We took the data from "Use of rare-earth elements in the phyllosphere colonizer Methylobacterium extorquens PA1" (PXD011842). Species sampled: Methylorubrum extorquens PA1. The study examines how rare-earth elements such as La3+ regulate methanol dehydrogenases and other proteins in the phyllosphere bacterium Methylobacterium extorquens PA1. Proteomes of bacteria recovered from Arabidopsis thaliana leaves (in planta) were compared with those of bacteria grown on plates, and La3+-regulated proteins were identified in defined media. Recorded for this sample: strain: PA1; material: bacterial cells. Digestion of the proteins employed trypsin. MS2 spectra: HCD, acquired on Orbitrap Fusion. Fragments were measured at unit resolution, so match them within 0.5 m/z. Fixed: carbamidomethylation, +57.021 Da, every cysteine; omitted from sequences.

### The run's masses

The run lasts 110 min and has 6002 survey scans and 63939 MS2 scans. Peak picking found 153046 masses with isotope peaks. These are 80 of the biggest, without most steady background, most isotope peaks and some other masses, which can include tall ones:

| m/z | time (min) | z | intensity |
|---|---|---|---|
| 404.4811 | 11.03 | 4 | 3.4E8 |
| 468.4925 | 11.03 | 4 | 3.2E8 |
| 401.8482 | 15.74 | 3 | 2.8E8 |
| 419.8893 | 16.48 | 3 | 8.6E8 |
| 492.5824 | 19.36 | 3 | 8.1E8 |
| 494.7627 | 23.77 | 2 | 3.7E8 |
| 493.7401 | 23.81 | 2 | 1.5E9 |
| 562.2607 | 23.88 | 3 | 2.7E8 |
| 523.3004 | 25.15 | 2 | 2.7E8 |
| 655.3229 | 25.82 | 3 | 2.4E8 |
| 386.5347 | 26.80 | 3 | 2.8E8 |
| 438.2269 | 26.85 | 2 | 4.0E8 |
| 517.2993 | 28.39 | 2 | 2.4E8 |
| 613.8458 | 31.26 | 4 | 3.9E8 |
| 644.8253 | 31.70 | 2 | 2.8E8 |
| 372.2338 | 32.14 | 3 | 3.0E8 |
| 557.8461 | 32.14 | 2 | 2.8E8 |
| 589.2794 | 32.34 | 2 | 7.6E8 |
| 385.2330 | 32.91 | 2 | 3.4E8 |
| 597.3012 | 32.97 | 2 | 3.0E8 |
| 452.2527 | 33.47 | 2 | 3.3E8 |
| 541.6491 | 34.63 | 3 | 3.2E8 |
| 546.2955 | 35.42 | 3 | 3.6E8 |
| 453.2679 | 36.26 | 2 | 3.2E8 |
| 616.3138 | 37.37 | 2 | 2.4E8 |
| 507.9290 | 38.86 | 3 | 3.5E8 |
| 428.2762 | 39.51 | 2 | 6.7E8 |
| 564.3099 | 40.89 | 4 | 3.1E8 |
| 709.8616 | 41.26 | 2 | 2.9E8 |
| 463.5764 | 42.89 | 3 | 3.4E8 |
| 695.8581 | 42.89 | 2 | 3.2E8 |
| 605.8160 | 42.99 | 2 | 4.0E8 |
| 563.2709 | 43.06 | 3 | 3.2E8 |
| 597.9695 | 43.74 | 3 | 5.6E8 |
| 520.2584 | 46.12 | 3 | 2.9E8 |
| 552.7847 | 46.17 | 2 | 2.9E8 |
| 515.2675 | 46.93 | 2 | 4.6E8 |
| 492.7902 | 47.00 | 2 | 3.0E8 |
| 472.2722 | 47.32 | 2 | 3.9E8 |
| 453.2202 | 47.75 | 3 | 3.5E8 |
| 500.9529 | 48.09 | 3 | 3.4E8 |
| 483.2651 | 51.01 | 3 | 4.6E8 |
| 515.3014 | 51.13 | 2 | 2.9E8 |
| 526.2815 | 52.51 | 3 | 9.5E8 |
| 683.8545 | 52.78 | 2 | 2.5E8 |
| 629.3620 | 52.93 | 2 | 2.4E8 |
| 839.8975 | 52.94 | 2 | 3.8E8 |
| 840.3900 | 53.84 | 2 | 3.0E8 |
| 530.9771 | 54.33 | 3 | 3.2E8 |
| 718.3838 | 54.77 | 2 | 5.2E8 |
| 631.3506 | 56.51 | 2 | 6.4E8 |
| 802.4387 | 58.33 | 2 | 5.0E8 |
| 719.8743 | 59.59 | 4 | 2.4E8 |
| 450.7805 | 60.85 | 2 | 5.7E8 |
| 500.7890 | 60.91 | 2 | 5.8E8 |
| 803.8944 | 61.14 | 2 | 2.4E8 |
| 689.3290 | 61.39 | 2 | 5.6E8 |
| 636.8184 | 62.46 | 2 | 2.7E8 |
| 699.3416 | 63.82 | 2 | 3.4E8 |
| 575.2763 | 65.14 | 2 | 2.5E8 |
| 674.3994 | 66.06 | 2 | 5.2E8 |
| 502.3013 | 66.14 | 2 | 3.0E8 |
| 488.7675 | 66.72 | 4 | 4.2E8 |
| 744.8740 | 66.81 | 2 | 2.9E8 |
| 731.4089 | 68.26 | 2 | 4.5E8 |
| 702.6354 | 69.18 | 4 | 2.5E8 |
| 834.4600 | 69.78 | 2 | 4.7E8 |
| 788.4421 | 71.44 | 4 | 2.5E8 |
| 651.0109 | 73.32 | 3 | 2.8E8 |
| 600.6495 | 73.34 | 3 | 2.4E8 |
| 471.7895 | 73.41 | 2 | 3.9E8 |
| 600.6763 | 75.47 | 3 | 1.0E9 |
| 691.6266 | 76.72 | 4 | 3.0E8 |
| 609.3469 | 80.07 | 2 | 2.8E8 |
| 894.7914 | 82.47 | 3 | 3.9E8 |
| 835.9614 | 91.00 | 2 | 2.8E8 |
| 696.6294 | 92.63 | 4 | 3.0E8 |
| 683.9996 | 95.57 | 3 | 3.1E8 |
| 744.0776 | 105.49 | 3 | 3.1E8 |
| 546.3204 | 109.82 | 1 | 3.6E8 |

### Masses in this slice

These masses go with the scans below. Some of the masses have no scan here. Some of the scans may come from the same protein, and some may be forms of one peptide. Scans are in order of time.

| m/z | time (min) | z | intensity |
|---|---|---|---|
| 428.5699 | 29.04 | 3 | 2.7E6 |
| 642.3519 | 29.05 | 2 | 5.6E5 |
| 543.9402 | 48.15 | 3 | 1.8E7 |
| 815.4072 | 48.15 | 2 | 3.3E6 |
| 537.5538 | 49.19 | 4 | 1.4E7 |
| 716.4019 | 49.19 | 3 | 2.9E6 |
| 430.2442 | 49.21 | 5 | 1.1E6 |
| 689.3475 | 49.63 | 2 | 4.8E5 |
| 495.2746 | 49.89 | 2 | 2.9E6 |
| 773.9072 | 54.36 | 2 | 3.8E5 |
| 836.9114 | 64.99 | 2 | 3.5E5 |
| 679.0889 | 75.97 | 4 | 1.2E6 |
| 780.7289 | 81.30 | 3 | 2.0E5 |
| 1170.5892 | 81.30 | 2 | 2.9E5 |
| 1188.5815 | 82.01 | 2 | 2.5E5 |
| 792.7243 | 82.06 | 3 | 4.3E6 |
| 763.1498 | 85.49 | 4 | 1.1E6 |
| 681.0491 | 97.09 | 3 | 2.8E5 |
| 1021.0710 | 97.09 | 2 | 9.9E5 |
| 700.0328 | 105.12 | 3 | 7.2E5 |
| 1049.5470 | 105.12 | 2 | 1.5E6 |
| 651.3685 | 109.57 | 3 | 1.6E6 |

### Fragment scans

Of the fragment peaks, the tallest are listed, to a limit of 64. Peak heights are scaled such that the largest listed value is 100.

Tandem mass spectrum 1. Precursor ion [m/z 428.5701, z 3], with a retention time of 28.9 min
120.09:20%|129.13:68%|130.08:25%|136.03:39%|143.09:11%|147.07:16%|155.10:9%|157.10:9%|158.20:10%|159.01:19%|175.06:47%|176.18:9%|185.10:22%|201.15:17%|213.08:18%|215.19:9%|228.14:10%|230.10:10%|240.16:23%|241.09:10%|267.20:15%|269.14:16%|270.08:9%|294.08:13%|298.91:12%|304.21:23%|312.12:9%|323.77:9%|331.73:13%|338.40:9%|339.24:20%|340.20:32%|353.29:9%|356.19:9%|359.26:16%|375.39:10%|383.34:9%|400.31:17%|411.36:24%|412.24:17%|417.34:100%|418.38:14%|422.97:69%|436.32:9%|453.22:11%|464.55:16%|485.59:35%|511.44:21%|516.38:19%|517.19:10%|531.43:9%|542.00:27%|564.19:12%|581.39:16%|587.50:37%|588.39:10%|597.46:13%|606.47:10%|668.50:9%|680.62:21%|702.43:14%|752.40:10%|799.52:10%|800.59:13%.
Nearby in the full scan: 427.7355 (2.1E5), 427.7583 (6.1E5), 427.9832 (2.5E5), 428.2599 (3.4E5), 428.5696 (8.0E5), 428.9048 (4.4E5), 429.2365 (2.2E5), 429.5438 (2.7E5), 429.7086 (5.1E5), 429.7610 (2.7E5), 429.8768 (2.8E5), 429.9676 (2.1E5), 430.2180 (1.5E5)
Proposed peptide: QEVKPDAVIER (confidence 0.99)
From: TIGR01459 family HAD-type hydrolase (KEC54_08670, A0AAX3WJP2, Methylorubrum extorquens)
Peak assignments:
120.09:20% = n/a|129.13:68% = n/a|130.08:25% = n/a|136.03:39% = n/a|143.09:11% = n/a|147.07:16% = n/a|155.10:9% = n/a|157.10:9% = n/a|158.20:10% = n/a|159.01:19% = n/a|175.06:47% = y1|176.18:9% = n/a|185.10:22% = n/a|201.15:17% = n/a|213.08:18% = n/a|215.19:9% = n/a|228.14:10% = n/a|230.10:10% = a2|240.16:23% = b2-H2O|241.09:10% = n/a|267.20:15% = n/a|269.14:16% = n/a|270.08:9% = n/a|294.08:13% = n/a|298.91:12% = n/a|304.21:23% = y2|312.12:9% = n/a|323.77:9% = n/a|331.73:13% = n/a|338.40:9% = n/a|339.24:20% = b3-H2O|340.20:32% = b6-H2O 2+ or b3-NH3|353.29:9% = n/a|356.19:9% = n/a|359.26:16% = n/a|375.39:10% = n/a|383.34:9% = n/a|400.31:17% = y7 2+ or y3-NH3|411.36:24% = n/a|412.24:17% = n/a|417.34:100% = y3|418.38:14% = y3 isotope|422.97:69% = parent-H2O 3+|436.32:9% = n/a|453.22:11% = n/a|464.55:16% = y8 2+|485.59:35% = n/a|511.44:21% = n/a|516.38:19% = y4|517.19:10% = n/a|531.43:9% = n/a|542.00:27% = n/a|564.19:12% = n/a|581.39:16% = n/a|587.50:37% = y5|588.39:10% = y5 isotope|597.46:13% = n/a|606.47:10% = n/a|668.50:9% = n/a|680.62:21% = n/a|702.43:14% = y6|752.40:10% = n/a|799.52:10% = y7|800.59:13% = n/a.

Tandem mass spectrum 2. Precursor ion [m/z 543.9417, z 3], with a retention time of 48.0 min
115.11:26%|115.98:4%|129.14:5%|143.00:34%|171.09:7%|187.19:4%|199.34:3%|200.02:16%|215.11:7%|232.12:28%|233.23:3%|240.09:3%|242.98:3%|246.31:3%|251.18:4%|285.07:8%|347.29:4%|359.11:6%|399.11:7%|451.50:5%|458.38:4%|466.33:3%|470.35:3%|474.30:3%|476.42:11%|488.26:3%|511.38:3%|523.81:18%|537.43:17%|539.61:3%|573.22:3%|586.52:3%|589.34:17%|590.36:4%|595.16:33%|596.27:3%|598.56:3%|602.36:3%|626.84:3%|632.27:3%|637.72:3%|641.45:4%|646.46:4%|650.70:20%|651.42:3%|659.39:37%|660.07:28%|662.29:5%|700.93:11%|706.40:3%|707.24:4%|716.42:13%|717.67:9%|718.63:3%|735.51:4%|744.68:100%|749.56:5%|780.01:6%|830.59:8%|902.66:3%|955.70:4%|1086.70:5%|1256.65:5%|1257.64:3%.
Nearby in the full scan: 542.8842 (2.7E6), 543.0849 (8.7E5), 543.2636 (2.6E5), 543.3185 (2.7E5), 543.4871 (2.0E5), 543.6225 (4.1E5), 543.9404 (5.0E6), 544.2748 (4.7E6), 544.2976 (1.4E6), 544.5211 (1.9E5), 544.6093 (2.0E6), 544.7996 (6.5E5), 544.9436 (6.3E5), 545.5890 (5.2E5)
Proposed peptide: AAGLEDGDALKLEDGR (confidence 0.99)
From: Urease accessory protein UreE (ureE, A0A1S1P7K5, Methylorubrum extorquens)
Peak assignments:
115.11:26% = a2|115.98:4% = n/a|129.14:5% = n/a|143.00:34% = b2|171.09:7% = n/a|187.19:4% = n/a|199.34:3% = n/a|200.02:16% = b3|215.11:7% = y2-NH3|232.12:28% = y2|233.23:3% = n/a|240.09:3% = n/a|242.98:3% = n/a|246.31:3% = n/a|251.18:4% = n/a|285.07:8% = n/a|347.29:4% = y3|359.11:6% = n/a|399.11:7% = n/a|451.50:5% = y8 2+|458.38:4% = n/a|466.33:3% = n/a|470.35:3% = n/a|474.30:3% = n/a|476.42:11% = y4|488.26:3% = n/a|511.38:3% = n/a|523.81:18% = n/a|537.43:17% = y10 2+|539.61:3% = n/a|573.22:3% = n/a|586.52:3% = n/a|589.34:17% = y5|590.36:4% = y5 isotope|595.16:33% = y11 2+|596.27:3% = n/a|598.56:3% = n/a|602.36:3% = n/a|626.84:3% = n/a|632.27:3% = n/a|637.72:3% = n/a|641.45:4% = n/a|646.46:4% = n/a|650.70:20% = y12-H2O 2+ or y12-NH3 2+|651.42:3% = n/a|659.39:37% = y12 2+|660.07:28% = n/a|662.29:5% = n/a|700.93:11% = n/a|706.40:3% = n/a|707.24:4% = n/a|716.42:13% = n/a|717.67:9% = n/a|718.63:3% = n/a|735.51:4% = n/a|744.68:100% = y14 2+|749.56:5% = n/a|780.01:6% = y15 2+|830.59:8% = y7|902.66:3% = n/a|955.70:4% = n/a|1086.70:5% = n/a|1256.65:5% = n/a|1257.64:3% = n/a.

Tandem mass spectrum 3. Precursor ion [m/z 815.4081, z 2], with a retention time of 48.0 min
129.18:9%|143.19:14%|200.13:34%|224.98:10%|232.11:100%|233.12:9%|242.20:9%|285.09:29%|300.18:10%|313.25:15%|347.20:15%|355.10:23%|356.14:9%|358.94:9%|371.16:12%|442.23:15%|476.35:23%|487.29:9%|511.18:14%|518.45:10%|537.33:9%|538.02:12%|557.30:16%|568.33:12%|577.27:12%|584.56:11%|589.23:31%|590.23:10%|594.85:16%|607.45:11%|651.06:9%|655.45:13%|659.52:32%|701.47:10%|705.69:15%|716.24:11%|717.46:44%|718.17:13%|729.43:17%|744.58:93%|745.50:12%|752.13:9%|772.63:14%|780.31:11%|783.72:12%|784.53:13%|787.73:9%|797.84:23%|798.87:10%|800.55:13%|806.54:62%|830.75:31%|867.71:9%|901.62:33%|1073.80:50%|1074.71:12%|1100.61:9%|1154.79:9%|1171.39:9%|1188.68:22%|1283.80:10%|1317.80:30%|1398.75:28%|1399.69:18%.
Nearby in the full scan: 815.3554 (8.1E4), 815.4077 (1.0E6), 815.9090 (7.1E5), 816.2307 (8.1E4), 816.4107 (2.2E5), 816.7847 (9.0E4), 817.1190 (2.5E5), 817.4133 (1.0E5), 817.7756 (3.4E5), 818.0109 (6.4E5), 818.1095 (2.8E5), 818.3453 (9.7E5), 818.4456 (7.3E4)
The same neutral mass as scan 2, in a different charge state and at about the same time. Recurring here: that scan's y2, y3, y4, y5, y10 2+, y11 2+, y12 2+ and y14 2+.
Proposed peptide: AAGLEDGDALKLEDGR (confidence 0.99)
From: Urease accessory protein UreE (ureE, A0A1S1P7K5, Methylorubrum extorquens)
Peak assignments:
129.18:9% = n/a|143.19:14% = b2|200.13:34% = b3|224.98:10% = n/a|232.11:100% = y2|233.12:9% = n/a|242.20:9% = n/a|285.09:29% = n/a|300.18:10% = n/a|313.25:15% = b4|347.20:15% = y3|355.10:23% = n/a|356.14:9% = n/a|358.94:9% = n/a|371.16:12% = n/a|442.23:15% = b5|476.35:23% = y4|487.29:9% = n/a|511.18:14% = n/a|518.45:10% = n/a|537.33:9% = y10 2+|538.02:12% = n/a|557.30:16% = b6|568.33:12% = n/a|577.27:12% = n/a|584.56:11% = n/a|589.23:31% = y5|590.23:10% = y5 isotope|594.85:16% = y11 2+|607.45:11% = n/a|651.06:9% = n/a|655.45:13% = n/a|659.52:32% = y12 2+|701.47:10% = n/a|705.69:15% = n/a|716.24:11% = n/a|717.46:44% = y6|718.17:13% = n/a|729.43:17% = b8|744.58:93% = y14 2+|745.50:12% = n/a|752.13:9% = n/a|772.63:14% = n/a|780.31:11% = n/a|783.72:12% = n/a|784.53:13% = n/a|787.73:9% = n/a|797.84:23% = n/a|798.87:10% = n/a|800.55:13% = b9|806.54:62% = parent-H2O 2+|830.75:31% = n/a|867.71:9% = n/a|901.62:33% = y8|1073.80:50% = y10|1074.71:12% = y10 isotope|1100.61:9% = n/a|1154.79:9% = b12|1171.39:9% = n/a|1188.68:22% = y11|1283.80:10% = b13|1317.80:30% = y12|1398.75:28% = b14|1399.69:18% = b14 isotope.

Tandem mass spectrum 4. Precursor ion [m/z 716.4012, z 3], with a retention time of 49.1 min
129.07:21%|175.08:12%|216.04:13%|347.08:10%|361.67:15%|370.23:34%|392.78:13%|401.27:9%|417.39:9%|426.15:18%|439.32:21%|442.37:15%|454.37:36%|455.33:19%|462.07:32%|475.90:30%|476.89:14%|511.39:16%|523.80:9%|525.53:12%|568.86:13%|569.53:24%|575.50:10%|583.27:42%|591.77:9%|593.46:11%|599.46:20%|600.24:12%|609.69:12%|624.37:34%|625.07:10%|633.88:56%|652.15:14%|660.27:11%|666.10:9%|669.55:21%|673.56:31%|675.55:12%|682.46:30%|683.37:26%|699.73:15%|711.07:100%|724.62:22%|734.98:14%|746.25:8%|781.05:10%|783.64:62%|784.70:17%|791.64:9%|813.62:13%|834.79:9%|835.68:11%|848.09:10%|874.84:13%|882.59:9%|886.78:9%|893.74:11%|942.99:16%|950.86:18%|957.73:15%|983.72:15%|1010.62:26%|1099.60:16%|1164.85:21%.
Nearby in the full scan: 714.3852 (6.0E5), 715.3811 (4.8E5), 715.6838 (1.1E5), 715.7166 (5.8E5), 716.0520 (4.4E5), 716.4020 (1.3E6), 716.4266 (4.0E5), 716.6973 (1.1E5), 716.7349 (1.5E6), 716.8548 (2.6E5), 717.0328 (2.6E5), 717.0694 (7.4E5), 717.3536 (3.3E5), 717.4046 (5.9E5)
Proposed peptide: KAAVRPDLVVDTVTLDHAAR (confidence 0.99)
From: Urease accessory protein UreE (ureE, A0A1S1P7K5, Methylorubrum extorquens)
Peak assignments:
129.07:21% = n/a|175.08:12% = y1|216.04:13% = n/a|347.08:10% = n/a|361.67:15% = n/a|370.23:34% = n/a|392.78:13% = n/a|401.27:9% = n/a|417.39:9% = n/a|426.15:18% = n/a|439.32:21% = n/a|442.37:15% = n/a|454.37:36% = y4|455.33:19% = n/a|462.07:32% = n/a|475.90:30% = b9 2+|476.89:14% = n/a|511.39:16% = n/a|523.80:9% = n/a|525.53:12% = b10 2+|568.86:13% = n/a|569.53:24% = y5|575.50:10% = n/a|583.27:42% = b11 2+|591.77:9% = n/a|593.46:11% = n/a|599.46:20% = y11 2+|600.24:12% = n/a|609.69:12% = n/a|624.37:34% = n/a|625.07:10% = n/a|633.88:56% = n/a|652.15:14% = n/a|660.27:11% = n/a|666.10:9% = n/a|669.55:21% = n/a|673.56:31% = n/a|675.55:12% = n/a|682.46:30% = y6|683.37:26% = n/a|699.73:15% = n/a|711.07:100% = n/a|724.62:22% = b14-H2O 2+|734.98:14% = n/a|746.25:8% = n/a|781.05:10% = n/a|783.64:62% = y7|784.70:17% = y7 isotope|791.64:9% = n/a|813.62:13% = n/a|834.79:9% = n/a|835.68:11% = n/a|848.09:10% = n/a|874.84:13% = n/a|882.59:9% = y8|886.78:9% = n/a|893.74:11% = n/a|942.99:16% = n/a|950.86:18% = b9|957.73:15% = n/a|983.72:15% = y9|1010.62:26% = n/a|1099.60:16% = n/a|1164.85:21% = b11.

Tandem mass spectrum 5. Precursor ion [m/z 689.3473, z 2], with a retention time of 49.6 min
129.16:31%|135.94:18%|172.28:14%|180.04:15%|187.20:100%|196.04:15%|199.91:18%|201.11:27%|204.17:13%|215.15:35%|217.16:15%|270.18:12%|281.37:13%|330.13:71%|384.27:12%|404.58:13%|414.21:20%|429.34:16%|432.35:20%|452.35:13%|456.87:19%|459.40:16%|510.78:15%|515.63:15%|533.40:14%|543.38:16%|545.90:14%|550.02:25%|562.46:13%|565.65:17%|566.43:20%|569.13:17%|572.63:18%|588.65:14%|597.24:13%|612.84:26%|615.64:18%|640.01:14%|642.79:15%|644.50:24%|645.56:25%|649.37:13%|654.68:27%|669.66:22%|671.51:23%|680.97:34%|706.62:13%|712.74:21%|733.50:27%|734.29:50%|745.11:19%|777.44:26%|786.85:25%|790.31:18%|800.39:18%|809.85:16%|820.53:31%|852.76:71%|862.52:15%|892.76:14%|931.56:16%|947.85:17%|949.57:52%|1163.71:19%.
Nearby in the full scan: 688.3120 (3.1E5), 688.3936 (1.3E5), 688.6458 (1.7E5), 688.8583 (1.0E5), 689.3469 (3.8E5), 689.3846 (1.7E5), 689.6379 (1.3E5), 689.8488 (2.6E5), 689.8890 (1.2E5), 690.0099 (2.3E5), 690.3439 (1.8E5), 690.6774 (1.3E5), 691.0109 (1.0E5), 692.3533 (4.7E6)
Proposed peptide: TLDVSESTLEAGR (confidence 0.99)
From: histidine kinase (TK0001_0898, A0A2N9AK15, Methylorubrum extorquens)
Peak assignments:
129.16:31% = n/a|135.94:18% = n/a|172.28:14% = n/a|180.04:15% = n/a|187.20:100% = a2|196.04:15% = n/a|199.91:18% = n/a|201.11:27% = n/a|204.17:13% = n/a|215.15:35% = b2|217.16:15% = n/a|270.18:12% = n/a|281.37:13% = n/a|330.13:71% = b3|384.27:12% = n/a|404.58:13% = n/a|414.21:20% = y4-H2O|429.34:16% = b4|432.35:20% = y4|452.35:13% = n/a|456.87:19% = n/a|459.40:16% = n/a|510.78:15% = n/a|515.63:15% = n/a|533.40:14% = n/a|543.38:16% = n/a|545.90:14% = n/a|550.02:25% = n/a|562.46:13% = n/a|565.65:17% = n/a|566.43:20% = n/a|569.13:17% = n/a|572.63:18% = n/a|588.65:14% = n/a|597.24:13% = n/a|612.84:26% = n/a|615.64:18% = n/a|640.01:14% = n/a|642.79:15% = n/a|644.50:24% = n/a|645.56:25% = b6|649.37:13% = n/a|654.68:27% = n/a|669.66:22% = n/a|671.51:23% = n/a|680.97:34% = n/a|706.62:13% = n/a|712.74:21% = n/a|733.50:27% = y7|734.29:50% = n/a|745.11:19% = n/a|777.44:26% = n/a|786.85:25% = n/a|790.31:18% = n/a|800.39:18% = n/a|809.85:16% = n/a|820.53:31% = n/a|852.76:71% = n/a|862.52:15% = y8|892.76:14% = n/a|931.56:16% = y9-H2O|947.85:17% = n/a|949.57:52% = y9|1163.71:19% = y11.

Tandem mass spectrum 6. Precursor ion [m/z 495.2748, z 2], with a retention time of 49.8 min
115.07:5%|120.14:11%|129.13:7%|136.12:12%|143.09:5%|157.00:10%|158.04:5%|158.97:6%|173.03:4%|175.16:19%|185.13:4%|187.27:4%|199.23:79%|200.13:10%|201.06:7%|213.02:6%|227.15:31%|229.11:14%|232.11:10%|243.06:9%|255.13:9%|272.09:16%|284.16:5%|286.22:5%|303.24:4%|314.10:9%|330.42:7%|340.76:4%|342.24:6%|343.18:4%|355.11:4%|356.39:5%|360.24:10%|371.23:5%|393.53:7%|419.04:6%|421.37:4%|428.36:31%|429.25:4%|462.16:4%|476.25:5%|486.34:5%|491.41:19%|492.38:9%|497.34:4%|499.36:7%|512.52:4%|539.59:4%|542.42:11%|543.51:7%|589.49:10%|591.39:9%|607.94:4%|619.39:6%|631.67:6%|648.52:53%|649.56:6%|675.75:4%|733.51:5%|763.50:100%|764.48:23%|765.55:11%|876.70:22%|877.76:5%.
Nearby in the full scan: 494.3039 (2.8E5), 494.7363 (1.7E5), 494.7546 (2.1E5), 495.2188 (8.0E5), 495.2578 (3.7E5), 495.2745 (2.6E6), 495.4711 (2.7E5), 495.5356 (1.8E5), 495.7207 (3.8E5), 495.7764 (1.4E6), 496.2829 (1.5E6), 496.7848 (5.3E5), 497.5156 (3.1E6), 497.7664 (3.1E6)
Proposed peptide: ILDGYGVPR (confidence 0.99)
From: TIGR01459 family HAD-type hydrolase (KEC54_08670, A0AAX3WJP2, Methylorubrum extorquens)
Peak assignments:
115.07:5% = n/a|120.14:11% = n/a|129.13:7% = n/a|136.12:12% = imm. Y|143.09:5% = n/a|157.00:10% = n/a|158.04:5% = n/a|158.97:6% = n/a|173.03:4% = n/a|175.16:19% = y1|185.13:4% = n/a|187.27:4% = n/a|199.23:79% = a2|200.13:10% = n/a|201.06:7% = n/a|213.02:6% = n/a|227.15:31% = b2|229.11:14% = n/a|232.11:10% = n/a|243.06:9% = n/a|255.13:9% = y2-NH3|272.09:16% = y2|284.16:5% = n/a|286.22:5% = n/a|303.24:4% = n/a|314.10:9% = a3|330.42:7% = n/a|340.76:4% = n/a|342.24:6% = b3|343.18:4% = n/a|355.11:4% = n/a|356.39:5% = n/a|360.24:10% = n/a|371.23:5% = n/a|393.53:7% = n/a|419.04:6% = n/a|421.37:4% = n/a|428.36:31% = y4|429.25:4% = y4 isotope|462.16:4% = n/a|476.25:5% = n/a|486.34:5% = n/a|491.41:19% = n/a|492.38:9% = n/a|497.34:4% = n/a|499.36:7% = n/a|512.52:4% = n/a|539.59:4% = n/a|542.42:11% = n/a|543.51:7% = n/a|589.49:10% = n/a|591.39:9% = y5|607.94:4% = n/a|619.39:6% = b6|631.67:6% = n/a|648.52:53% = y6|649.56:6% = y6 isotope|675.75:4% = n/a|733.51:5% = n/a|763.50:100% = y7|764.48:23% = y7 isotope|765.55:11% = n/a|876.70:22% = y8|877.76:5% = y8 isotope.

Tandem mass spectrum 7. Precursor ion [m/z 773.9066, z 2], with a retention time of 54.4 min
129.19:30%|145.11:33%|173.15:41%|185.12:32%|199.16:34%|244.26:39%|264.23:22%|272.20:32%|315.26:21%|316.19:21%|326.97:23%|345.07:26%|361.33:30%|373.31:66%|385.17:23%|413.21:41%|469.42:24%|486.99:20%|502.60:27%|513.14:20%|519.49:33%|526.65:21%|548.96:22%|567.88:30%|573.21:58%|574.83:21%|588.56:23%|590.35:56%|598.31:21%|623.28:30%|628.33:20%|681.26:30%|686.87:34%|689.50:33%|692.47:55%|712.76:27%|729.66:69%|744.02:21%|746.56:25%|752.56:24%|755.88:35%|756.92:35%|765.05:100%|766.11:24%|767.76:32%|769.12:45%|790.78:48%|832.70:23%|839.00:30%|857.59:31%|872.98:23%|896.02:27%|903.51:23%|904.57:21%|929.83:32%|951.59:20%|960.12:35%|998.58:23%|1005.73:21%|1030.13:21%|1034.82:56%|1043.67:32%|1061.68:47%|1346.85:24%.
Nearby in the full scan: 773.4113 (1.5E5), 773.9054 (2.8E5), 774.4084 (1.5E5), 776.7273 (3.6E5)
Proposed peptide: TAAELGTLTVAGTGER (confidence 0.99)
From: Glycerophosphodiester phosphodiesterase (BK022_25955, A0A1S1NZT5, Methylorubrum extorquens)
Peak assignments:
129.19:30% = n/a|145.11:33% = a2|173.15:41% = b2|185.12:32% = n/a|199.16:34% = n/a|244.26:39% = b3|264.23:22% = n/a|272.20:32% = n/a|315.26:21% = n/a|316.19:21% = n/a|326.97:23% = n/a|345.07:26% = n/a|361.33:30% = y3|373.31:66% = b4|385.17:23% = n/a|413.21:41% = n/a|469.42:24% = n/a|486.99:20% = n/a|502.60:27% = n/a|513.14:20% = n/a|519.49:33% = y5|526.65:21% = n/a|548.96:22% = n/a|567.88:30% = n/a|573.21:58% = n/a|574.83:21% = n/a|588.56:23% = n/a|590.35:56% = y6|598.31:21% = n/a|623.28:30% = n/a|628.33:20% = n/a|681.26:30% = n/a|686.87:34% = n/a|689.50:33% = y7|692.47:55% = n/a|712.76:27% = n/a|729.66:69% = n/a|744.02:21% = n/a|746.56:25% = n/a|752.56:24% = n/a|755.88:35% = n/a|756.92:35% = n/a|765.05:100% = parent-H2O 2+|766.11:24% = n/a|767.76:32% = n/a|769.12:45% = n/a|790.78:48% = y8|832.70:23% = n/a|839.00:30% = n/a|857.59:31% = n/a|872.98:23% = n/a|896.02:27% = n/a|903.51:23% = y9|904.57:21% = n/a|929.83:32% = n/a|951.59:20% = n/a|960.12:35% = n/a|998.58:23% = n/a|1005.73:21% = n/a|1030.13:21% = n/a|1034.82:56% = n/a|1043.67:32% = n/a|1061.68:47% = y11|1346.85:24% = n/a.

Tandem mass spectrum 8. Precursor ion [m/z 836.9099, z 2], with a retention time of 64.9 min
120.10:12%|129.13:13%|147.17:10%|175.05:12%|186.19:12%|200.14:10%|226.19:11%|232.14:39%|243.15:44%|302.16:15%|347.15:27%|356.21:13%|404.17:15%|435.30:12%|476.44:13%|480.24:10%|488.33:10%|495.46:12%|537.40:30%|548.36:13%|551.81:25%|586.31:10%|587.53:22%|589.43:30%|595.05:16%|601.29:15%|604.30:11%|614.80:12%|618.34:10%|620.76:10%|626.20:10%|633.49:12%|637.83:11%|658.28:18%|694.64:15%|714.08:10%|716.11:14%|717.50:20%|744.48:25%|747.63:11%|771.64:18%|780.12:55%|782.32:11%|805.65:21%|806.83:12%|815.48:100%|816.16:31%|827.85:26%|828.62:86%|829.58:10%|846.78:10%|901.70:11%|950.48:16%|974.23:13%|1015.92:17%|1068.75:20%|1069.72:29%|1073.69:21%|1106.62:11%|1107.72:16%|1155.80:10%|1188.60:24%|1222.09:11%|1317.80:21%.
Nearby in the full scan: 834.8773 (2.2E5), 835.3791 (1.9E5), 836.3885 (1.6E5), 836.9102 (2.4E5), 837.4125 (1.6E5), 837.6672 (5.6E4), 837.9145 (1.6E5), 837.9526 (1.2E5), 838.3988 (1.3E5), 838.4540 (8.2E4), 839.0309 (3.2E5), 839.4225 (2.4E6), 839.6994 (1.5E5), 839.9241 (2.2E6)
Compared with scan 2, the neutral mass is about 43.00 Da heavier. Shared peaks include that scan's y2, y3, y4, y5, y10 2+, y11 2+ and y15 2+. Moved by the same mass: scan 2's b2 to 186.19, b3 to 243.15.
Proposed peptide: [Carbamyl]-AAGLEDGDALKLEDGR (confidence 0.90)
From: Urease accessory protein UreE (ureE, A0A1S1P7K5, Methylorubrum extorquens)
Peak assignments:
120.10:12% = n/a|129.13:13% = n/a|147.17:10% = n/a|175.05:12% = y1|186.19:12% = b2|200.14:10% = n/a|226.19:11% = n/a|232.14:39% = y2|243.15:44% = b3|302.16:15% = n/a|347.15:27% = y3|356.21:13% = b4|404.17:15% = n/a|435.30:12% = n/a|476.44:13% = y4|480.24:10% = n/a|488.33:10% = n/a|495.46:12% = n/a|537.40:30% = y10 2+|548.36:13% = n/a|551.81:25% = n/a|586.31:10% = n/a|587.53:22% = n/a|589.43:30% = y5|595.05:16% = y11 2+|601.29:15% = n/a|604.30:11% = n/a|614.80:12% = n/a|618.34:10% = n/a|620.76:10% = n/a|626.20:10% = n/a|633.49:12% = n/a|637.83:11% = n/a|658.28:18% = n/a|694.64:15% = n/a|714.08:10% = n/a|716.11:14% = y13 2+|717.50:20% = y6|744.48:25% = n/a|747.63:11% = n/a|771.64:18% = n/a|780.12:55% = y15 2+|782.32:11% = n/a|805.65:21% = n/a|806.83:12% = n/a|815.48:100% = n/a|816.16:31% = n/a|827.85:26% = parent-H2O 2+|828.62:86% = n/a|829.58:10% = n/a|846.78:10% = n/a|901.70:11% = y8|950.48:16% = n/a|974.23:13% = n/a|1015.92:17% = n/a|1068.75:20% = n/a|1069.72:29% = n/a|1073.69:21% = y10|1106.62:11% = n/a|1107.72:16% = n/a|1155.80:10% = n/a|1188.60:24% = y11|1222.09:11% = n/a|1317.80:21% = y12.

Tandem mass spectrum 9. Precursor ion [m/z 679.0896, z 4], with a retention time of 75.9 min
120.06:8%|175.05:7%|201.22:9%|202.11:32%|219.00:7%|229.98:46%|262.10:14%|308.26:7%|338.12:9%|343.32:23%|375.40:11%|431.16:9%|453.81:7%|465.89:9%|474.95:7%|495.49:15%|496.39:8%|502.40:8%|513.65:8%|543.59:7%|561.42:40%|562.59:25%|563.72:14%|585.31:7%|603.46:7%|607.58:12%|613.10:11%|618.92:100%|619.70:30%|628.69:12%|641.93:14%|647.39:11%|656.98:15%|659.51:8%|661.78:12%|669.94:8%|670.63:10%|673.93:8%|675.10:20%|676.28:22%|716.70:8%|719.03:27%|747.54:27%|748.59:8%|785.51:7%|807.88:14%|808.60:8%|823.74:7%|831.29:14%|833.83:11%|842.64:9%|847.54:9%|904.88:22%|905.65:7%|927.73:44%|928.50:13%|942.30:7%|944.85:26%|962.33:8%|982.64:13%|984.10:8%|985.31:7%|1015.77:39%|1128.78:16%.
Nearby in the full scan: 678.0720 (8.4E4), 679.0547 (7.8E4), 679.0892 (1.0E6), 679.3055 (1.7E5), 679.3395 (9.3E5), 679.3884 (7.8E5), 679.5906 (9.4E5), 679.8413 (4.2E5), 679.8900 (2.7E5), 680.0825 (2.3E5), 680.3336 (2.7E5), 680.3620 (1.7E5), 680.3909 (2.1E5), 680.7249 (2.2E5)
Proposed peptide: GIHAEELGVTAEHHSLGDIADWLSR (confidence 0.90)
From: TIGR01459 family HAD-type hydrolase (KEC54_08670, A0AAX3WJP2, Methylorubrum extorquens)
Peak assignments:
120.06:8% = n/a|175.05:7% = y1|201.22:9% = n/a|202.11:32% = n/a|219.00:7% = n/a|229.98:46% = n/a|262.10:14% = y2|308.26:7% = b3|338.12:9% = n/a|343.32:23% = n/a|375.40:11% = y3|431.16:9% = n/a|453.81:7% = b9 2+|465.89:9% = n/a|474.95:7% = n/a|495.49:15% = n/a|496.39:8% = n/a|502.40:8% = n/a|513.65:8% = n/a|543.59:7% = n/a|561.42:40% = y4|562.59:25% = n/a|563.72:14% = n/a|585.31:7% = n/a|603.46:7% = y16 3+|607.58:12% = n/a|613.10:11% = n/a|618.92:100% = b18 3+|619.70:30% = n/a|628.69:12% = n/a|641.93:14% = n/a|647.39:11% = n/a|656.98:15% = n/a|659.51:8% = n/a|661.78:12% = n/a|669.94:8% = n/a|670.63:10% = n/a|673.93:8% = n/a|675.10:20% = n/a|676.28:22% = y5|716.70:8% = n/a|719.03:27% = n/a|747.54:27% = y6|748.59:8% = y6 isotope|785.51:7% = n/a|807.88:14% = n/a|808.60:8% = n/a|823.74:7% = n/a|831.29:14% = n/a|833.83:11% = n/a|842.64:9% = n/a|847.54:9% = n/a|904.88:22% = y16 2+|905.65:7% = n/a|927.73:44% = b18 2+|928.50:13% = n/a|942.30:7% = n/a|944.85:26% = n/a|962.33:8% = n/a|982.64:13% = y18 2+|984.10:8% = b19 2+|985.31:7% = n/a|1015.77:39% = n/a|1128.78:16% = n/a.

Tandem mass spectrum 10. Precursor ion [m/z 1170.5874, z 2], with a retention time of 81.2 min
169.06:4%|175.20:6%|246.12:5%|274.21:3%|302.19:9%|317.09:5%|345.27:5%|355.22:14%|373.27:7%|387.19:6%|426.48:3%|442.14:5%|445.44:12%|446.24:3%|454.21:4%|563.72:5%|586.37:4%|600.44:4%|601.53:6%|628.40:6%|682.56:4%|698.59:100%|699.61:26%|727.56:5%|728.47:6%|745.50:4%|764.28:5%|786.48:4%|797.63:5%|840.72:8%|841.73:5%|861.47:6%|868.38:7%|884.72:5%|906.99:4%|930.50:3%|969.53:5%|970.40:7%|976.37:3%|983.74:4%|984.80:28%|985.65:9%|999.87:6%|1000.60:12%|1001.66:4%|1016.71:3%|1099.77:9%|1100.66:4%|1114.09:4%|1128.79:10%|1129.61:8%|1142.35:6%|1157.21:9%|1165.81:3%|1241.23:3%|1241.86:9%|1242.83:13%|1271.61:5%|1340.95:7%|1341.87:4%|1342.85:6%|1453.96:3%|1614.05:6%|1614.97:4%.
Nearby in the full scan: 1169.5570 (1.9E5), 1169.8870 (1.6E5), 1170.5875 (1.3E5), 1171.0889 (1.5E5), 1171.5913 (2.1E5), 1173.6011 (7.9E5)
Proposed peptide: MGIAPEQCLVIEDSVPGVQAAR (confidence 0.99)
From: HAD-IA family hydrolase (KEC54_18145, A0AAX3WAF0, Methylorubrum extorquens)
Peak assignments:
169.06:4% = n/a|175.20:6% = y1|246.12:5% = n/a|274.21:3% = n/a|302.19:9% = b3|317.09:5% = n/a|345.27:5% = n/a|355.22:14% = b4-H2O|373.27:7% = b4|387.19:6% = n/a|426.48:3% = n/a|442.14:5% = n/a|445.44:12% = y4|446.24:3% = n/a|454.21:4% = n/a|563.72:5% = n/a|586.37:4% = n/a|600.44:4% = n/a|601.53:6% = y6|628.40:6% = n/a|682.56:4% = n/a|698.59:100% = y7|699.61:26% = y7 isotope|727.56:5% = b7|728.47:6% = n/a|745.50:4% = n/a|764.28:5% = n/a|786.48:4% = n/a|797.63:5% = y8|840.72:8% = n/a|841.73:5% = n/a|861.47:6% = n/a|868.38:7% = n/a|884.72:5% = y9|906.99:4% = n/a|930.50:3% = n/a|969.53:5% = n/a|970.40:7% = n/a|976.37:3% = n/a|983.74:4% = b9-NH3|984.80:28% = y18 2+|985.65:9% = n/a|999.87:6% = n/a|1000.60:12% = b9|1001.66:4% = b9 isotope|1016.71:3% = n/a|1099.77:9% = b10|1100.66:4% = b10 isotope|1114.09:4% = n/a|1128.79:10% = y11|1129.61:8% = y11 isotope|1142.35:6% = n/a|1157.21:9% = n/a|1165.81:3% = n/a|1241.23:3% = n/a|1241.86:9% = y12|1242.83:13% = n/a|1271.61:5% = n/a|1340.95:7% = y13|1341.87:4% = b12|1342.85:6% = n/a|1453.96:3% = y14|1614.05:6% = y15|1614.97:4% = n/a.

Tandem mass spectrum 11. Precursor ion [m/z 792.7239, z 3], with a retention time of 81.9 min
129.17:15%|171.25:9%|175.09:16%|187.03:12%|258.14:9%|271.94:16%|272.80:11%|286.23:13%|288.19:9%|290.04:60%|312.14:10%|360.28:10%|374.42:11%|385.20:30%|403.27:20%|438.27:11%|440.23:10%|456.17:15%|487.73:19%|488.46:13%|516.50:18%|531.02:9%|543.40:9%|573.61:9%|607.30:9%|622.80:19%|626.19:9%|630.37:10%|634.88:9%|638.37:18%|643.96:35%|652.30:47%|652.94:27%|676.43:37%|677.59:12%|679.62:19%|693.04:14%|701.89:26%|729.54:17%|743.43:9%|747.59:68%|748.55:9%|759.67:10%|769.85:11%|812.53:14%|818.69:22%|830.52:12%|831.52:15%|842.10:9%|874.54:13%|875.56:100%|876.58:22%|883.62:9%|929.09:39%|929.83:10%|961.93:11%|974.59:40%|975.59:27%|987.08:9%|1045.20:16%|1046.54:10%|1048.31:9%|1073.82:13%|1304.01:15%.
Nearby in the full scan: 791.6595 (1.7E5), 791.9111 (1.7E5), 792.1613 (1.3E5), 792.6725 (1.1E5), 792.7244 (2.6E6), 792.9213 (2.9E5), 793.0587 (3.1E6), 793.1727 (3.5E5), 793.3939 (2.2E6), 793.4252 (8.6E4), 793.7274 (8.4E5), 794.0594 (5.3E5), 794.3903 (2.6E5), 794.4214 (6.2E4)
Proposed peptide: ECLASLKDEAGEVVGAACLIDR (confidence 0.75) or ECLASLKDEAGEVVGAACLDIR (confidence 0.20)
The order of two neighbouring residues is in doubt.
From: Orotate phosphoribosyltransferase (pyrE, A9VYY9, Methylorubrum extorquens), if the peptide is right
Peak assignments, taking the likeliest candidate:
129.17:15% = n/a|171.25:9% = n/a|175.09:16% = y1|187.03:12% = n/a|258.14:9% = n/a|271.94:16% = n/a|272.80:11% = n/a|286.23:13% = n/a|288.19:9% = n/a|290.04:60% = y2 or b2|312.14:10% = n/a|360.28:10% = n/a|374.42:11% = y6 2+|385.20:30% = b3-H2O or y3-H2O|403.27:20% = y3 or b3|438.27:11% = y8 2+|440.23:10% = n/a|456.17:15% = n/a|487.73:19% = n/a|488.46:13% = n/a|516.50:18% = y4|531.02:9% = n/a|543.40:9% = b5-H2O|573.61:9% = n/a|607.30:9% = n/a|622.80:19% = n/a|626.19:9% = n/a|630.37:10% = y12 2+|634.88:9% = n/a|638.37:18% = n/a|643.96:35% = n/a|652.30:47% = b12 2+|652.94:27% = n/a|676.43:37% = y5|677.59:12% = y5 isotope|679.62:19% = n/a|693.04:14% = b13-H2O 2+|701.89:26% = b13 2+|729.54:17% = y6-H2O|743.43:9% = n/a|747.59:68% = y6|748.55:9% = y6 isotope|759.67:10% = n/a|769.85:11% = n/a|812.53:14% = n/a|818.69:22% = y7|830.52:12% = n/a|831.52:15% = n/a|842.10:9% = b17-H2O 2+|874.54:13% = n/a|875.56:100% = y8|876.58:22% = y8 isotope|883.62:9% = n/a|929.09:39% = n/a|929.83:10% = n/a|961.93:11% = n/a|974.59:40% = y9|975.59:27% = y9 isotope|987.08:9% = n/a|1045.20:16% = n/a|1046.54:10% = b9|1048.31:9% = n/a|1073.82:13% = y10|1304.01:15% = n/a.

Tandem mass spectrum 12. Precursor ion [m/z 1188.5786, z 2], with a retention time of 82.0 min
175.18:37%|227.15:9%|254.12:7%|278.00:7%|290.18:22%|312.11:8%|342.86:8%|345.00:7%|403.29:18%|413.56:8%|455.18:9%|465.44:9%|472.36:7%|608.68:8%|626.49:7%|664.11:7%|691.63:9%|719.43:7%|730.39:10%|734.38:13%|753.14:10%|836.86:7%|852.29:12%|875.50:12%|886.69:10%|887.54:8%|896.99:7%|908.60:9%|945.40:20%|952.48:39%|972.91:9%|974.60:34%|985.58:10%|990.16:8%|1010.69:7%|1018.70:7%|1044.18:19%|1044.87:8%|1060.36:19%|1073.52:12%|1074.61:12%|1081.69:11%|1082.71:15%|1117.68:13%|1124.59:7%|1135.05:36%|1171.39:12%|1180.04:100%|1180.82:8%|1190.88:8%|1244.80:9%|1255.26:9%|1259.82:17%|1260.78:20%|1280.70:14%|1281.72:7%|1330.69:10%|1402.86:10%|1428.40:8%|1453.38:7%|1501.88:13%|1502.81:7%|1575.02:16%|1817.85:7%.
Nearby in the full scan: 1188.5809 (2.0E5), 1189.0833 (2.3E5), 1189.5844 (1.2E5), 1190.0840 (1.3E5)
Proposed peptide: ECLASLKDEAGEVVGAACLIDR (confidence 0.99)
From: Orotate phosphoribosyltransferase (pyrE, A9VYY9, Methylorubrum extorquens)
Peak assignments:
175.18:37% = y1|227.15:9% = n/a|254.12:7% = n/a|278.00:7% = n/a|290.18:22% = b2 or y2|312.11:8% = n/a|342.86:8% = n/a|345.00:7% = n/a|403.29:18% = b3 or y3|413.56:8% = n/a|455.18:9% = n/a|465.44:9% = n/a|472.36:7% = n/a|608.68:8% = n/a|626.49:7% = n/a|664.11:7% = n/a|691.63:9% = n/a|719.43:7% = n/a|730.39:10% = y6-NH3 or y14 2+|734.38:13% = n/a|753.14:10% = n/a|836.86:7% = n/a|852.29:12% = y16 2+|875.50:12% = y8|886.69:10% = n/a|887.54:8% = n/a|896.99:7% = n/a|908.60:9% = y17 2+|945.40:20% = n/a|952.48:39% = y18 2+|972.91:9% = n/a|974.60:34% = y9|985.58:10% = n/a|990.16:8% = n/a|1010.69:7% = n/a|1018.70:7% = a9|1044.18:19% = y20 2+ or b20 2+|1044.87:8% = n/a|1060.36:19% = n/a|1073.52:12% = y10|1074.61:12% = n/a|1081.69:11% = n/a|1082.71:15% = n/a|1117.68:13% = b10|1124.59:7% = n/a|1135.05:36% = n/a|1171.39:12% = n/a|1180.04:100% = parent-H2O 2+|1180.82:8% = n/a|1190.88:8% = n/a|1244.80:9% = n/a|1255.26:9% = n/a|1259.82:17% = y12|1260.78:20% = n/a|1280.70:14% = n/a|1281.72:7% = n/a|1330.69:10% = y13|1402.86:10% = b13|1428.40:8% = n/a|1453.38:7% = n/a|1501.88:13% = b14|1502.81:7% = b14 isotope|1575.02:16% = y15|1817.85:7% = n/a.

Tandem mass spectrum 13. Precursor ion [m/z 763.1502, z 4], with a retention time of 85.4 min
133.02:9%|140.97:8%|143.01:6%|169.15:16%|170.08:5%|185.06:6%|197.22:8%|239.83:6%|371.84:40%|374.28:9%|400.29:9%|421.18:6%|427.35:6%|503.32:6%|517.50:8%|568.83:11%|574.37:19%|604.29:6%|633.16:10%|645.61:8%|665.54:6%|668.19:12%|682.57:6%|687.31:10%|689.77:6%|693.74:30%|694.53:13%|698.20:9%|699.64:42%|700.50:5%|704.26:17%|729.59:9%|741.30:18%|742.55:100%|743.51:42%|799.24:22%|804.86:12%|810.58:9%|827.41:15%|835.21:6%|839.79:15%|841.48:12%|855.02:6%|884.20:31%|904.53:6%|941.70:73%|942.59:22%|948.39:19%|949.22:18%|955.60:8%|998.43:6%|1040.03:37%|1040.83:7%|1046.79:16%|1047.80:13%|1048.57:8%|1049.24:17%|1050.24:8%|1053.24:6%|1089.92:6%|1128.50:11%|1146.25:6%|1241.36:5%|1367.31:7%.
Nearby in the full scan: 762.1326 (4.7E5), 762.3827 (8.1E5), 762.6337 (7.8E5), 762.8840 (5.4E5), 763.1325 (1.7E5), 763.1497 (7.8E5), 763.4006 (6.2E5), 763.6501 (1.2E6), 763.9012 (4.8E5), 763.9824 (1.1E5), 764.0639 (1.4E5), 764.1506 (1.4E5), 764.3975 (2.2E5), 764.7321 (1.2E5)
Proposed peptide: VYHLGPERDAPVFDGLDLTLVPAAEAQR (confidence 0.99)
From: TIGR01459 family HAD-type hydrolase (KEC54_08670, A0AAX3WJP2, Methylorubrum extorquens)
Peak assignments:
133.02:9% = n/a|140.97:8% = n/a|143.01:6% = n/a|169.15:16% = n/a|170.08:5% = n/a|185.06:6% = n/a|197.22:8% = n/a|239.83:6% = n/a|371.84:40% = y7 2+|374.28:9% = y3|400.29:9% = b3|421.18:6% = n/a|427.35:6% = n/a|503.32:6% = y4|517.50:8% = n/a|568.83:11% = n/a|574.37:19% = y5|604.29:6% = n/a|633.16:10% = n/a|645.61:8% = y6|665.54:6% = n/a|668.19:12% = b12 2+|682.57:6% = n/a|687.31:10% = n/a|689.77:6% = n/a|693.74:30% = n/a|694.53:13% = n/a|698.20:9% = n/a|699.64:42% = b19 3+|700.50:5% = n/a|704.26:17% = n/a|729.59:9% = n/a|741.30:18% = b13 2+|742.55:100% = y7|743.51:42% = y7 isotope|799.24:22% = b14 2+|804.86:12% = n/a|810.58:9% = n/a|827.41:15% = b15 2+|835.21:6% = n/a|839.79:15% = n/a|841.48:12% = y8|855.02:6% = n/a|884.20:31% = b16 2+|904.53:6% = n/a|941.70:73% = b17 2+|942.59:22% = n/a|948.39:19% = n/a|949.22:18% = n/a|955.60:8% = n/a|998.43:6% = b18 2+|1040.03:37% = n/a|1040.83:7% = n/a|1046.79:16% = n/a|1047.80:13% = n/a|1048.57:8% = n/a|1049.24:17% = n/a|1050.24:8% = n/a|1053.24:6% = n/a|1089.92:6% = n/a|1128.50:11% = n/a|1146.25:6% = n/a|1241.36:5% = n/a|1367.31:7% = n/a.

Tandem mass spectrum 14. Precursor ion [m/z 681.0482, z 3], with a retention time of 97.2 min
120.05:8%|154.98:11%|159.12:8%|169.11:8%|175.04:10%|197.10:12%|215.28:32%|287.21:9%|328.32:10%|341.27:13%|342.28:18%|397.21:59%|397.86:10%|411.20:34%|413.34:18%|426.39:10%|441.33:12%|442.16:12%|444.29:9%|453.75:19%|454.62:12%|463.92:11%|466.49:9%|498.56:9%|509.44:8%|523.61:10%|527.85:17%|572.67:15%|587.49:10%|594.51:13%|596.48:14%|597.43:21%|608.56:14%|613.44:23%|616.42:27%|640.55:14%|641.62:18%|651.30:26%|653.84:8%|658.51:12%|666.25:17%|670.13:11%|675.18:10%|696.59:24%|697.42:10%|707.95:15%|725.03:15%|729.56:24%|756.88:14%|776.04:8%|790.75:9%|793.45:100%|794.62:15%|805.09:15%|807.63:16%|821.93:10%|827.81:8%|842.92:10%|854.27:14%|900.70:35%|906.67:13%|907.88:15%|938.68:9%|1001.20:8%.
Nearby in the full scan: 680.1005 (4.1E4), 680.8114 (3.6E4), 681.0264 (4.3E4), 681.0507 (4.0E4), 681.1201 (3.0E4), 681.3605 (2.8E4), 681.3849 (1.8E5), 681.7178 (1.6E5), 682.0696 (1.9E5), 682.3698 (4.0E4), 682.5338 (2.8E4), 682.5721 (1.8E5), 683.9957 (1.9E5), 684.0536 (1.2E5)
Proposed peptide: IDIVVSPAIGGIIPGYETAR (confidence 0.90)
From: Orotate phosphoribosyltransferase (pyrE, A9VYY9, Methylorubrum extorquens)
Peak assignments:
120.05:8% = n/a|154.98:11% = n/a|159.12:8% = n/a|169.11:8% = n/a|175.04:10% = y1|197.10:12% = n/a|215.28:32% = n/a|287.21:9% = n/a|328.32:10% = n/a|341.27:13% = n/a|342.28:18% = b3|397.21:59% = y7 2+|397.86:10% = n/a|411.20:34% = n/a|413.34:18% = n/a|426.39:10% = n/a|441.33:12% = b4|442.16:12% = n/a|444.29:9% = n/a|453.75:19% = n/a|454.62:12% = n/a|463.92:11% = n/a|466.49:9% = n/a|498.56:9% = n/a|509.44:8% = n/a|523.61:10% = n/a|527.85:17% = n/a|572.67:15% = n/a|587.49:10% = n/a|594.51:13% = n/a|596.48:14% = n/a|597.43:21% = n/a|608.56:14% = n/a|613.44:23% = n/a|616.42:27% = n/a|640.55:14% = n/a|641.62:18% = n/a|651.30:26% = n/a|653.84:8% = n/a|658.51:12% = n/a|666.25:17% = n/a|670.13:11% = n/a|675.18:10% = parent-H2O 3+|696.59:24% = n/a|697.42:10% = n/a|707.95:15% = y14 2+|725.03:15% = n/a|729.56:24% = n/a|756.88:14% = n/a|776.04:8% = n/a|790.75:9% = n/a|793.45:100% = y7|794.62:15% = y7 isotope|805.09:15% = n/a|807.63:16% = n/a|821.93:10% = n/a|827.81:8% = n/a|842.92:10% = n/a|854.27:14% = n/a|900.70:35% = n/a|906.67:13% = y8|907.88:15% = n/a|938.68:9% = n/a|1001.20:8% = n/a.

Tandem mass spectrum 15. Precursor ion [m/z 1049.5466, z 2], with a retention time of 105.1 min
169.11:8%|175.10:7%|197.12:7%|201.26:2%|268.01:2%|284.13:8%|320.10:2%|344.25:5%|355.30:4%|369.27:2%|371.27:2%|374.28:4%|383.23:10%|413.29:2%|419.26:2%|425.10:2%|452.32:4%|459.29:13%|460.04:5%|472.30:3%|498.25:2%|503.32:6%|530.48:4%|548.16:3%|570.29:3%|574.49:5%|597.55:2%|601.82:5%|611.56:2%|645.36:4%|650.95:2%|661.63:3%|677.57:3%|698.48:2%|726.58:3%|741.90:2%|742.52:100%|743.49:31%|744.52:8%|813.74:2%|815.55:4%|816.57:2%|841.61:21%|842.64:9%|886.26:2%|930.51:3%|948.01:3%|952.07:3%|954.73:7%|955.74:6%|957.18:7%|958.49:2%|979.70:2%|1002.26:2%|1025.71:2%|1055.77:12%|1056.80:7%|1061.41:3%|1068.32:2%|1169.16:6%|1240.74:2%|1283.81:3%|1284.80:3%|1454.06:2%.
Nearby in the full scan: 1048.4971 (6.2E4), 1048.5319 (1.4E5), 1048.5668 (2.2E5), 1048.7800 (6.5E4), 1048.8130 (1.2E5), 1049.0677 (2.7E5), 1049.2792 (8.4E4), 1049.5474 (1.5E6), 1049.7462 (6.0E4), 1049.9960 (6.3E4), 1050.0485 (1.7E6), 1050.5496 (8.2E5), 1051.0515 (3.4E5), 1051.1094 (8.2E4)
Against scan 13, this peptide measures about 951.49 Da lighter. Recurring here: scan 13's y3, y4, y5, y7 and y8.
Proposed peptide: DAPVFDGLDLTLVPAAEAQR (confidence 0.99)
From: TIGR01459 family HAD-type hydrolase (KEC54_08670, A0AAX3WJP2, Methylorubrum extorquens)
Peak assignments:
169.11:8% = b2-H2O|175.10:7% = y1|197.12:7% = n/a|201.26:2% = n/a|268.01:2% = n/a|284.13:8% = b3|320.10:2% = n/a|344.25:5% = n/a|355.30:4% = a4|369.27:2% = n/a|371.27:2% = n/a|374.28:4% = y3|383.23:10% = b4|413.29:2% = n/a|419.26:2% = n/a|425.10:2% = n/a|452.32:4% = n/a|459.29:13% = n/a|460.04:5% = n/a|472.30:3% = n/a|498.25:2% = n/a|503.32:6% = y4|530.48:4% = b5|548.16:3% = n/a|570.29:3% = n/a|574.49:5% = y5|597.55:2% = n/a|601.82:5% = n/a|611.56:2% = n/a|645.36:4% = n/a|650.95:2% = n/a|661.63:3% = n/a|677.57:3% = n/a|698.48:2% = n/a|726.58:3% = n/a|741.90:2% = n/a|742.52:100% = y7|743.49:31% = y7 isotope|744.52:8% = n/a|813.74:2% = n/a|815.55:4% = b8|816.57:2% = b8 isotope|841.61:21% = y8|842.64:9% = y8 isotope|886.26:2% = n/a|930.51:3% = b9|948.01:3% = n/a|952.07:3% = n/a|954.73:7% = y9|955.74:6% = n/a|957.18:7% = n/a|958.49:2% = n/a|979.70:2% = n/a|1002.26:2% = n/a|1025.71:2% = b10-H2O|1055.77:12% = y10|1056.80:7% = y10 isotope|1061.41:3% = n/a|1068.32:2% = n/a|1169.16:6% = n/a|1240.74:2% = n/a|1283.81:3% = y12|1284.80:3% = y12 isotope|1454.06:2% = n/a.

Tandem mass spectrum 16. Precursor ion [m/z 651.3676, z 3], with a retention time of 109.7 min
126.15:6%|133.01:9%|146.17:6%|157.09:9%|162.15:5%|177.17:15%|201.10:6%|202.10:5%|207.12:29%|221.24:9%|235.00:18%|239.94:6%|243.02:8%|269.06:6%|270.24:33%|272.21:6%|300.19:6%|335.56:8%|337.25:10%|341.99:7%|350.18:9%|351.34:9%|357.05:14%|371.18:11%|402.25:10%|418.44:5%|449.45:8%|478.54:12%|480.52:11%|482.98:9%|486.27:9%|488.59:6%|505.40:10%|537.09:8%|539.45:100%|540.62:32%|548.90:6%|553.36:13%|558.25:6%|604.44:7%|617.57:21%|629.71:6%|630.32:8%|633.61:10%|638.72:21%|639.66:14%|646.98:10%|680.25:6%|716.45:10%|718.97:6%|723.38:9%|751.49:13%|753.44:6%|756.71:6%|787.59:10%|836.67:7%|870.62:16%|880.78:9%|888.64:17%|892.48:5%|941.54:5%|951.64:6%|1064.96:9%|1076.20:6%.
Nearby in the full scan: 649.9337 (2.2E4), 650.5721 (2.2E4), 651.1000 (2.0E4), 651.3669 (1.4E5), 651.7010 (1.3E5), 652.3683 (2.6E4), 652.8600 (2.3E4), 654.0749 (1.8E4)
Proposed peptide: SFDPGIVATLAEIVPGLPR (confidence 0.99)
From: Glycerophosphodiester phosphodiesterase (BK022_25955, A0A1S1NZT5, Methylorubrum extorquens)
Peak assignments:
126.15:6% = n/a|133.01:9% = n/a|146.17:6% = n/a|157.09:9% = n/a|162.15:5% = n/a|177.17:15% = n/a|201.10:6% = n/a|202.10:5% = n/a|207.12:29% = a2|221.24:9% = n/a|235.00:18% = n/a|239.94:6% = n/a|243.02:8% = n/a|269.06:6% = n/a|270.24:33% = y5 2+|272.21:6% = y2|300.19:6% = n/a|335.56:8% = n/a|337.25:10% = n/a|341.99:7% = n/a|350.18:9% = b3|351.34:9% = n/a|357.05:14% = n/a|371.18:11% = n/a|402.25:10% = n/a|418.44:5% = n/a|449.45:8% = n/a|478.54:12% = n/a|480.52:11% = n/a|482.98:9% = n/a|486.27:9% = b5-H2O|488.59:6% = n/a|505.40:10% = n/a|537.09:8% = b11 2+|539.45:100% = y5|540.62:32% = y5 isotope|548.90:6% = n/a|553.36:13% = n/a|558.25:6% = n/a|604.44:7% = n/a|617.57:21% = b6|629.71:6% = n/a|630.32:8% = n/a|633.61:10% = n/a|638.72:21% = y6|639.66:14% = n/a|646.98:10% = n/a|680.25:6% = n/a|716.45:10% = b7|718.97:6% = n/a|723.38:9% = n/a|751.49:13% = y7|753.44:6% = n/a|756.71:6% = n/a|787.59:10% = b8|836.67:7% = n/a|870.62:16% = b9-H2O|880.78:9% = y8 or b18-H2O 2+|888.64:17% = b9|892.48:5% = n/a|941.54:5% = n/a|951.64:6% = y9|1064.96:9% = y10|1076.20:6% = n/a.

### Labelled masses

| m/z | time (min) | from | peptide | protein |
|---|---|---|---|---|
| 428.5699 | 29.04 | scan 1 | QEVKPDAVIER | TIGR01459 family HAD-type hydrolase (A0AAX3WJP2) |
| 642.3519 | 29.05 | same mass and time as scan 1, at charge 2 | QEVKPDAVIER | TIGR01459 family HAD-type hydrolase (A0AAX3WJP2) |
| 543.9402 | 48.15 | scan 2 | AAGLEDGDALKLEDGR | ureE |
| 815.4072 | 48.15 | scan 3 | AAGLEDGDALKLEDGR | ureE |
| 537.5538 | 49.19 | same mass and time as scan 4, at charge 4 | KAAVRPDLVVDTVTLDHAAR | ureE |
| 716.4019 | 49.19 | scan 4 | KAAVRPDLVVDTVTLDHAAR | ureE |
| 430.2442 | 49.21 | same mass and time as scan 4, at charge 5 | KAAVRPDLVVDTVTLDHAAR | ureE |
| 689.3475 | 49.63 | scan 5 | TLDVSESTLEAGR | histidine kinase (A0A2N9AK15) |
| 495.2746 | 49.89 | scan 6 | ILDGYGVPR | TIGR01459 family HAD-type hydrolase (A0AAX3WJP2) |
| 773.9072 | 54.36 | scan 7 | TAAELGTLTVAGTGER | Glycerophosphodiester phosphodiesterase (A0A1S1NZT5) |
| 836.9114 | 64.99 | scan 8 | [Carbamyl]-AAGLEDGDALKLEDGR | ureE |
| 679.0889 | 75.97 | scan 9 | GIHAEELGVTAEHHSLGDIADWLSR | TIGR01459 family HAD-type hydrolase (A0AAX3WJP2) |
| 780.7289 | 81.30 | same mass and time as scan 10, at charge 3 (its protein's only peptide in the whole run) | MGIAPEQCLVIEDSVPGVQAAR | HAD-IA family hydrolase (A0AAX3WAF0) (rests on one peptide) |
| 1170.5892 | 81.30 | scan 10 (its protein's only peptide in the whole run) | MGIAPEQCLVIEDSVPGVQAAR | HAD-IA family hydrolase (A0AAX3WAF0) (rests on one peptide) |
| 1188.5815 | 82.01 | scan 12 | ECLASLKDEAGEVVGAACLIDR | pyrE |
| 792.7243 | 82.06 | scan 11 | ECLASLKDEAGEVVGAACLIDR (uncertain) | pyrE, if the peptide is right |
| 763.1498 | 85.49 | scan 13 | VYHLGPERDAPVFDGLDLTLVPAAEAQR | TIGR01459 family HAD-type hydrolase (A0AAX3WJP2) |
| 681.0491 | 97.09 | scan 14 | IDIVVSPAIGGIIPGYETAR | pyrE |
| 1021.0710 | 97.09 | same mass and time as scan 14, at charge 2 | IDIVVSPAIGGIIPGYETAR | pyrE |
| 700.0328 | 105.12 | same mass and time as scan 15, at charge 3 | DAPVFDGLDLTLVPAAEAQR | TIGR01459 family HAD-type hydrolase (A0AAX3WJP2) |
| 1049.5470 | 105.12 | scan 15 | DAPVFDGLDLTLVPAAEAQR | TIGR01459 family HAD-type hydrolase (A0AAX3WJP2) |
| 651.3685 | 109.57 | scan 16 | SFDPGIVATLAEIVPGLPR | Glycerophosphodiester phosphodiesterase (A0A1S1NZT5) |

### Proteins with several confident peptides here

- Scans 1, 6, 9, 13 and 15: 5 peptides of TIGR01459 family HAD-type hydrolase (KEC54_08670, A0AAX3WJP2, Methylorubrum extorquens). These scans cover residues 74-82, 107-134 and 257-292 of its 295 residues.
- Scans 2, 3, 4 and 8: 2 peptides of Urease accessory protein UreE (ureE, A0A1S1P7K5, Methylorubrum extorquens). These scans cover residues 10-29 and 51-66 of its 208 residues.
- Scans 7 and 16: 2 peptides of Glycerophosphodiester phosphodiesterase (BK022_25955, A0A1S1NZT5, Methylorubrum extorquens). These scans cover residues 81-96 and 146-164 of its 253 residues.
- Scans 12 and 14: 2 peptides of Orotate phosphoribosyltransferase (pyrE, A9VYY9, Methylorubrum extorquens). These scans cover residues 63-82 and 128-149 of its 196 residues. Scan 11 may belong here too.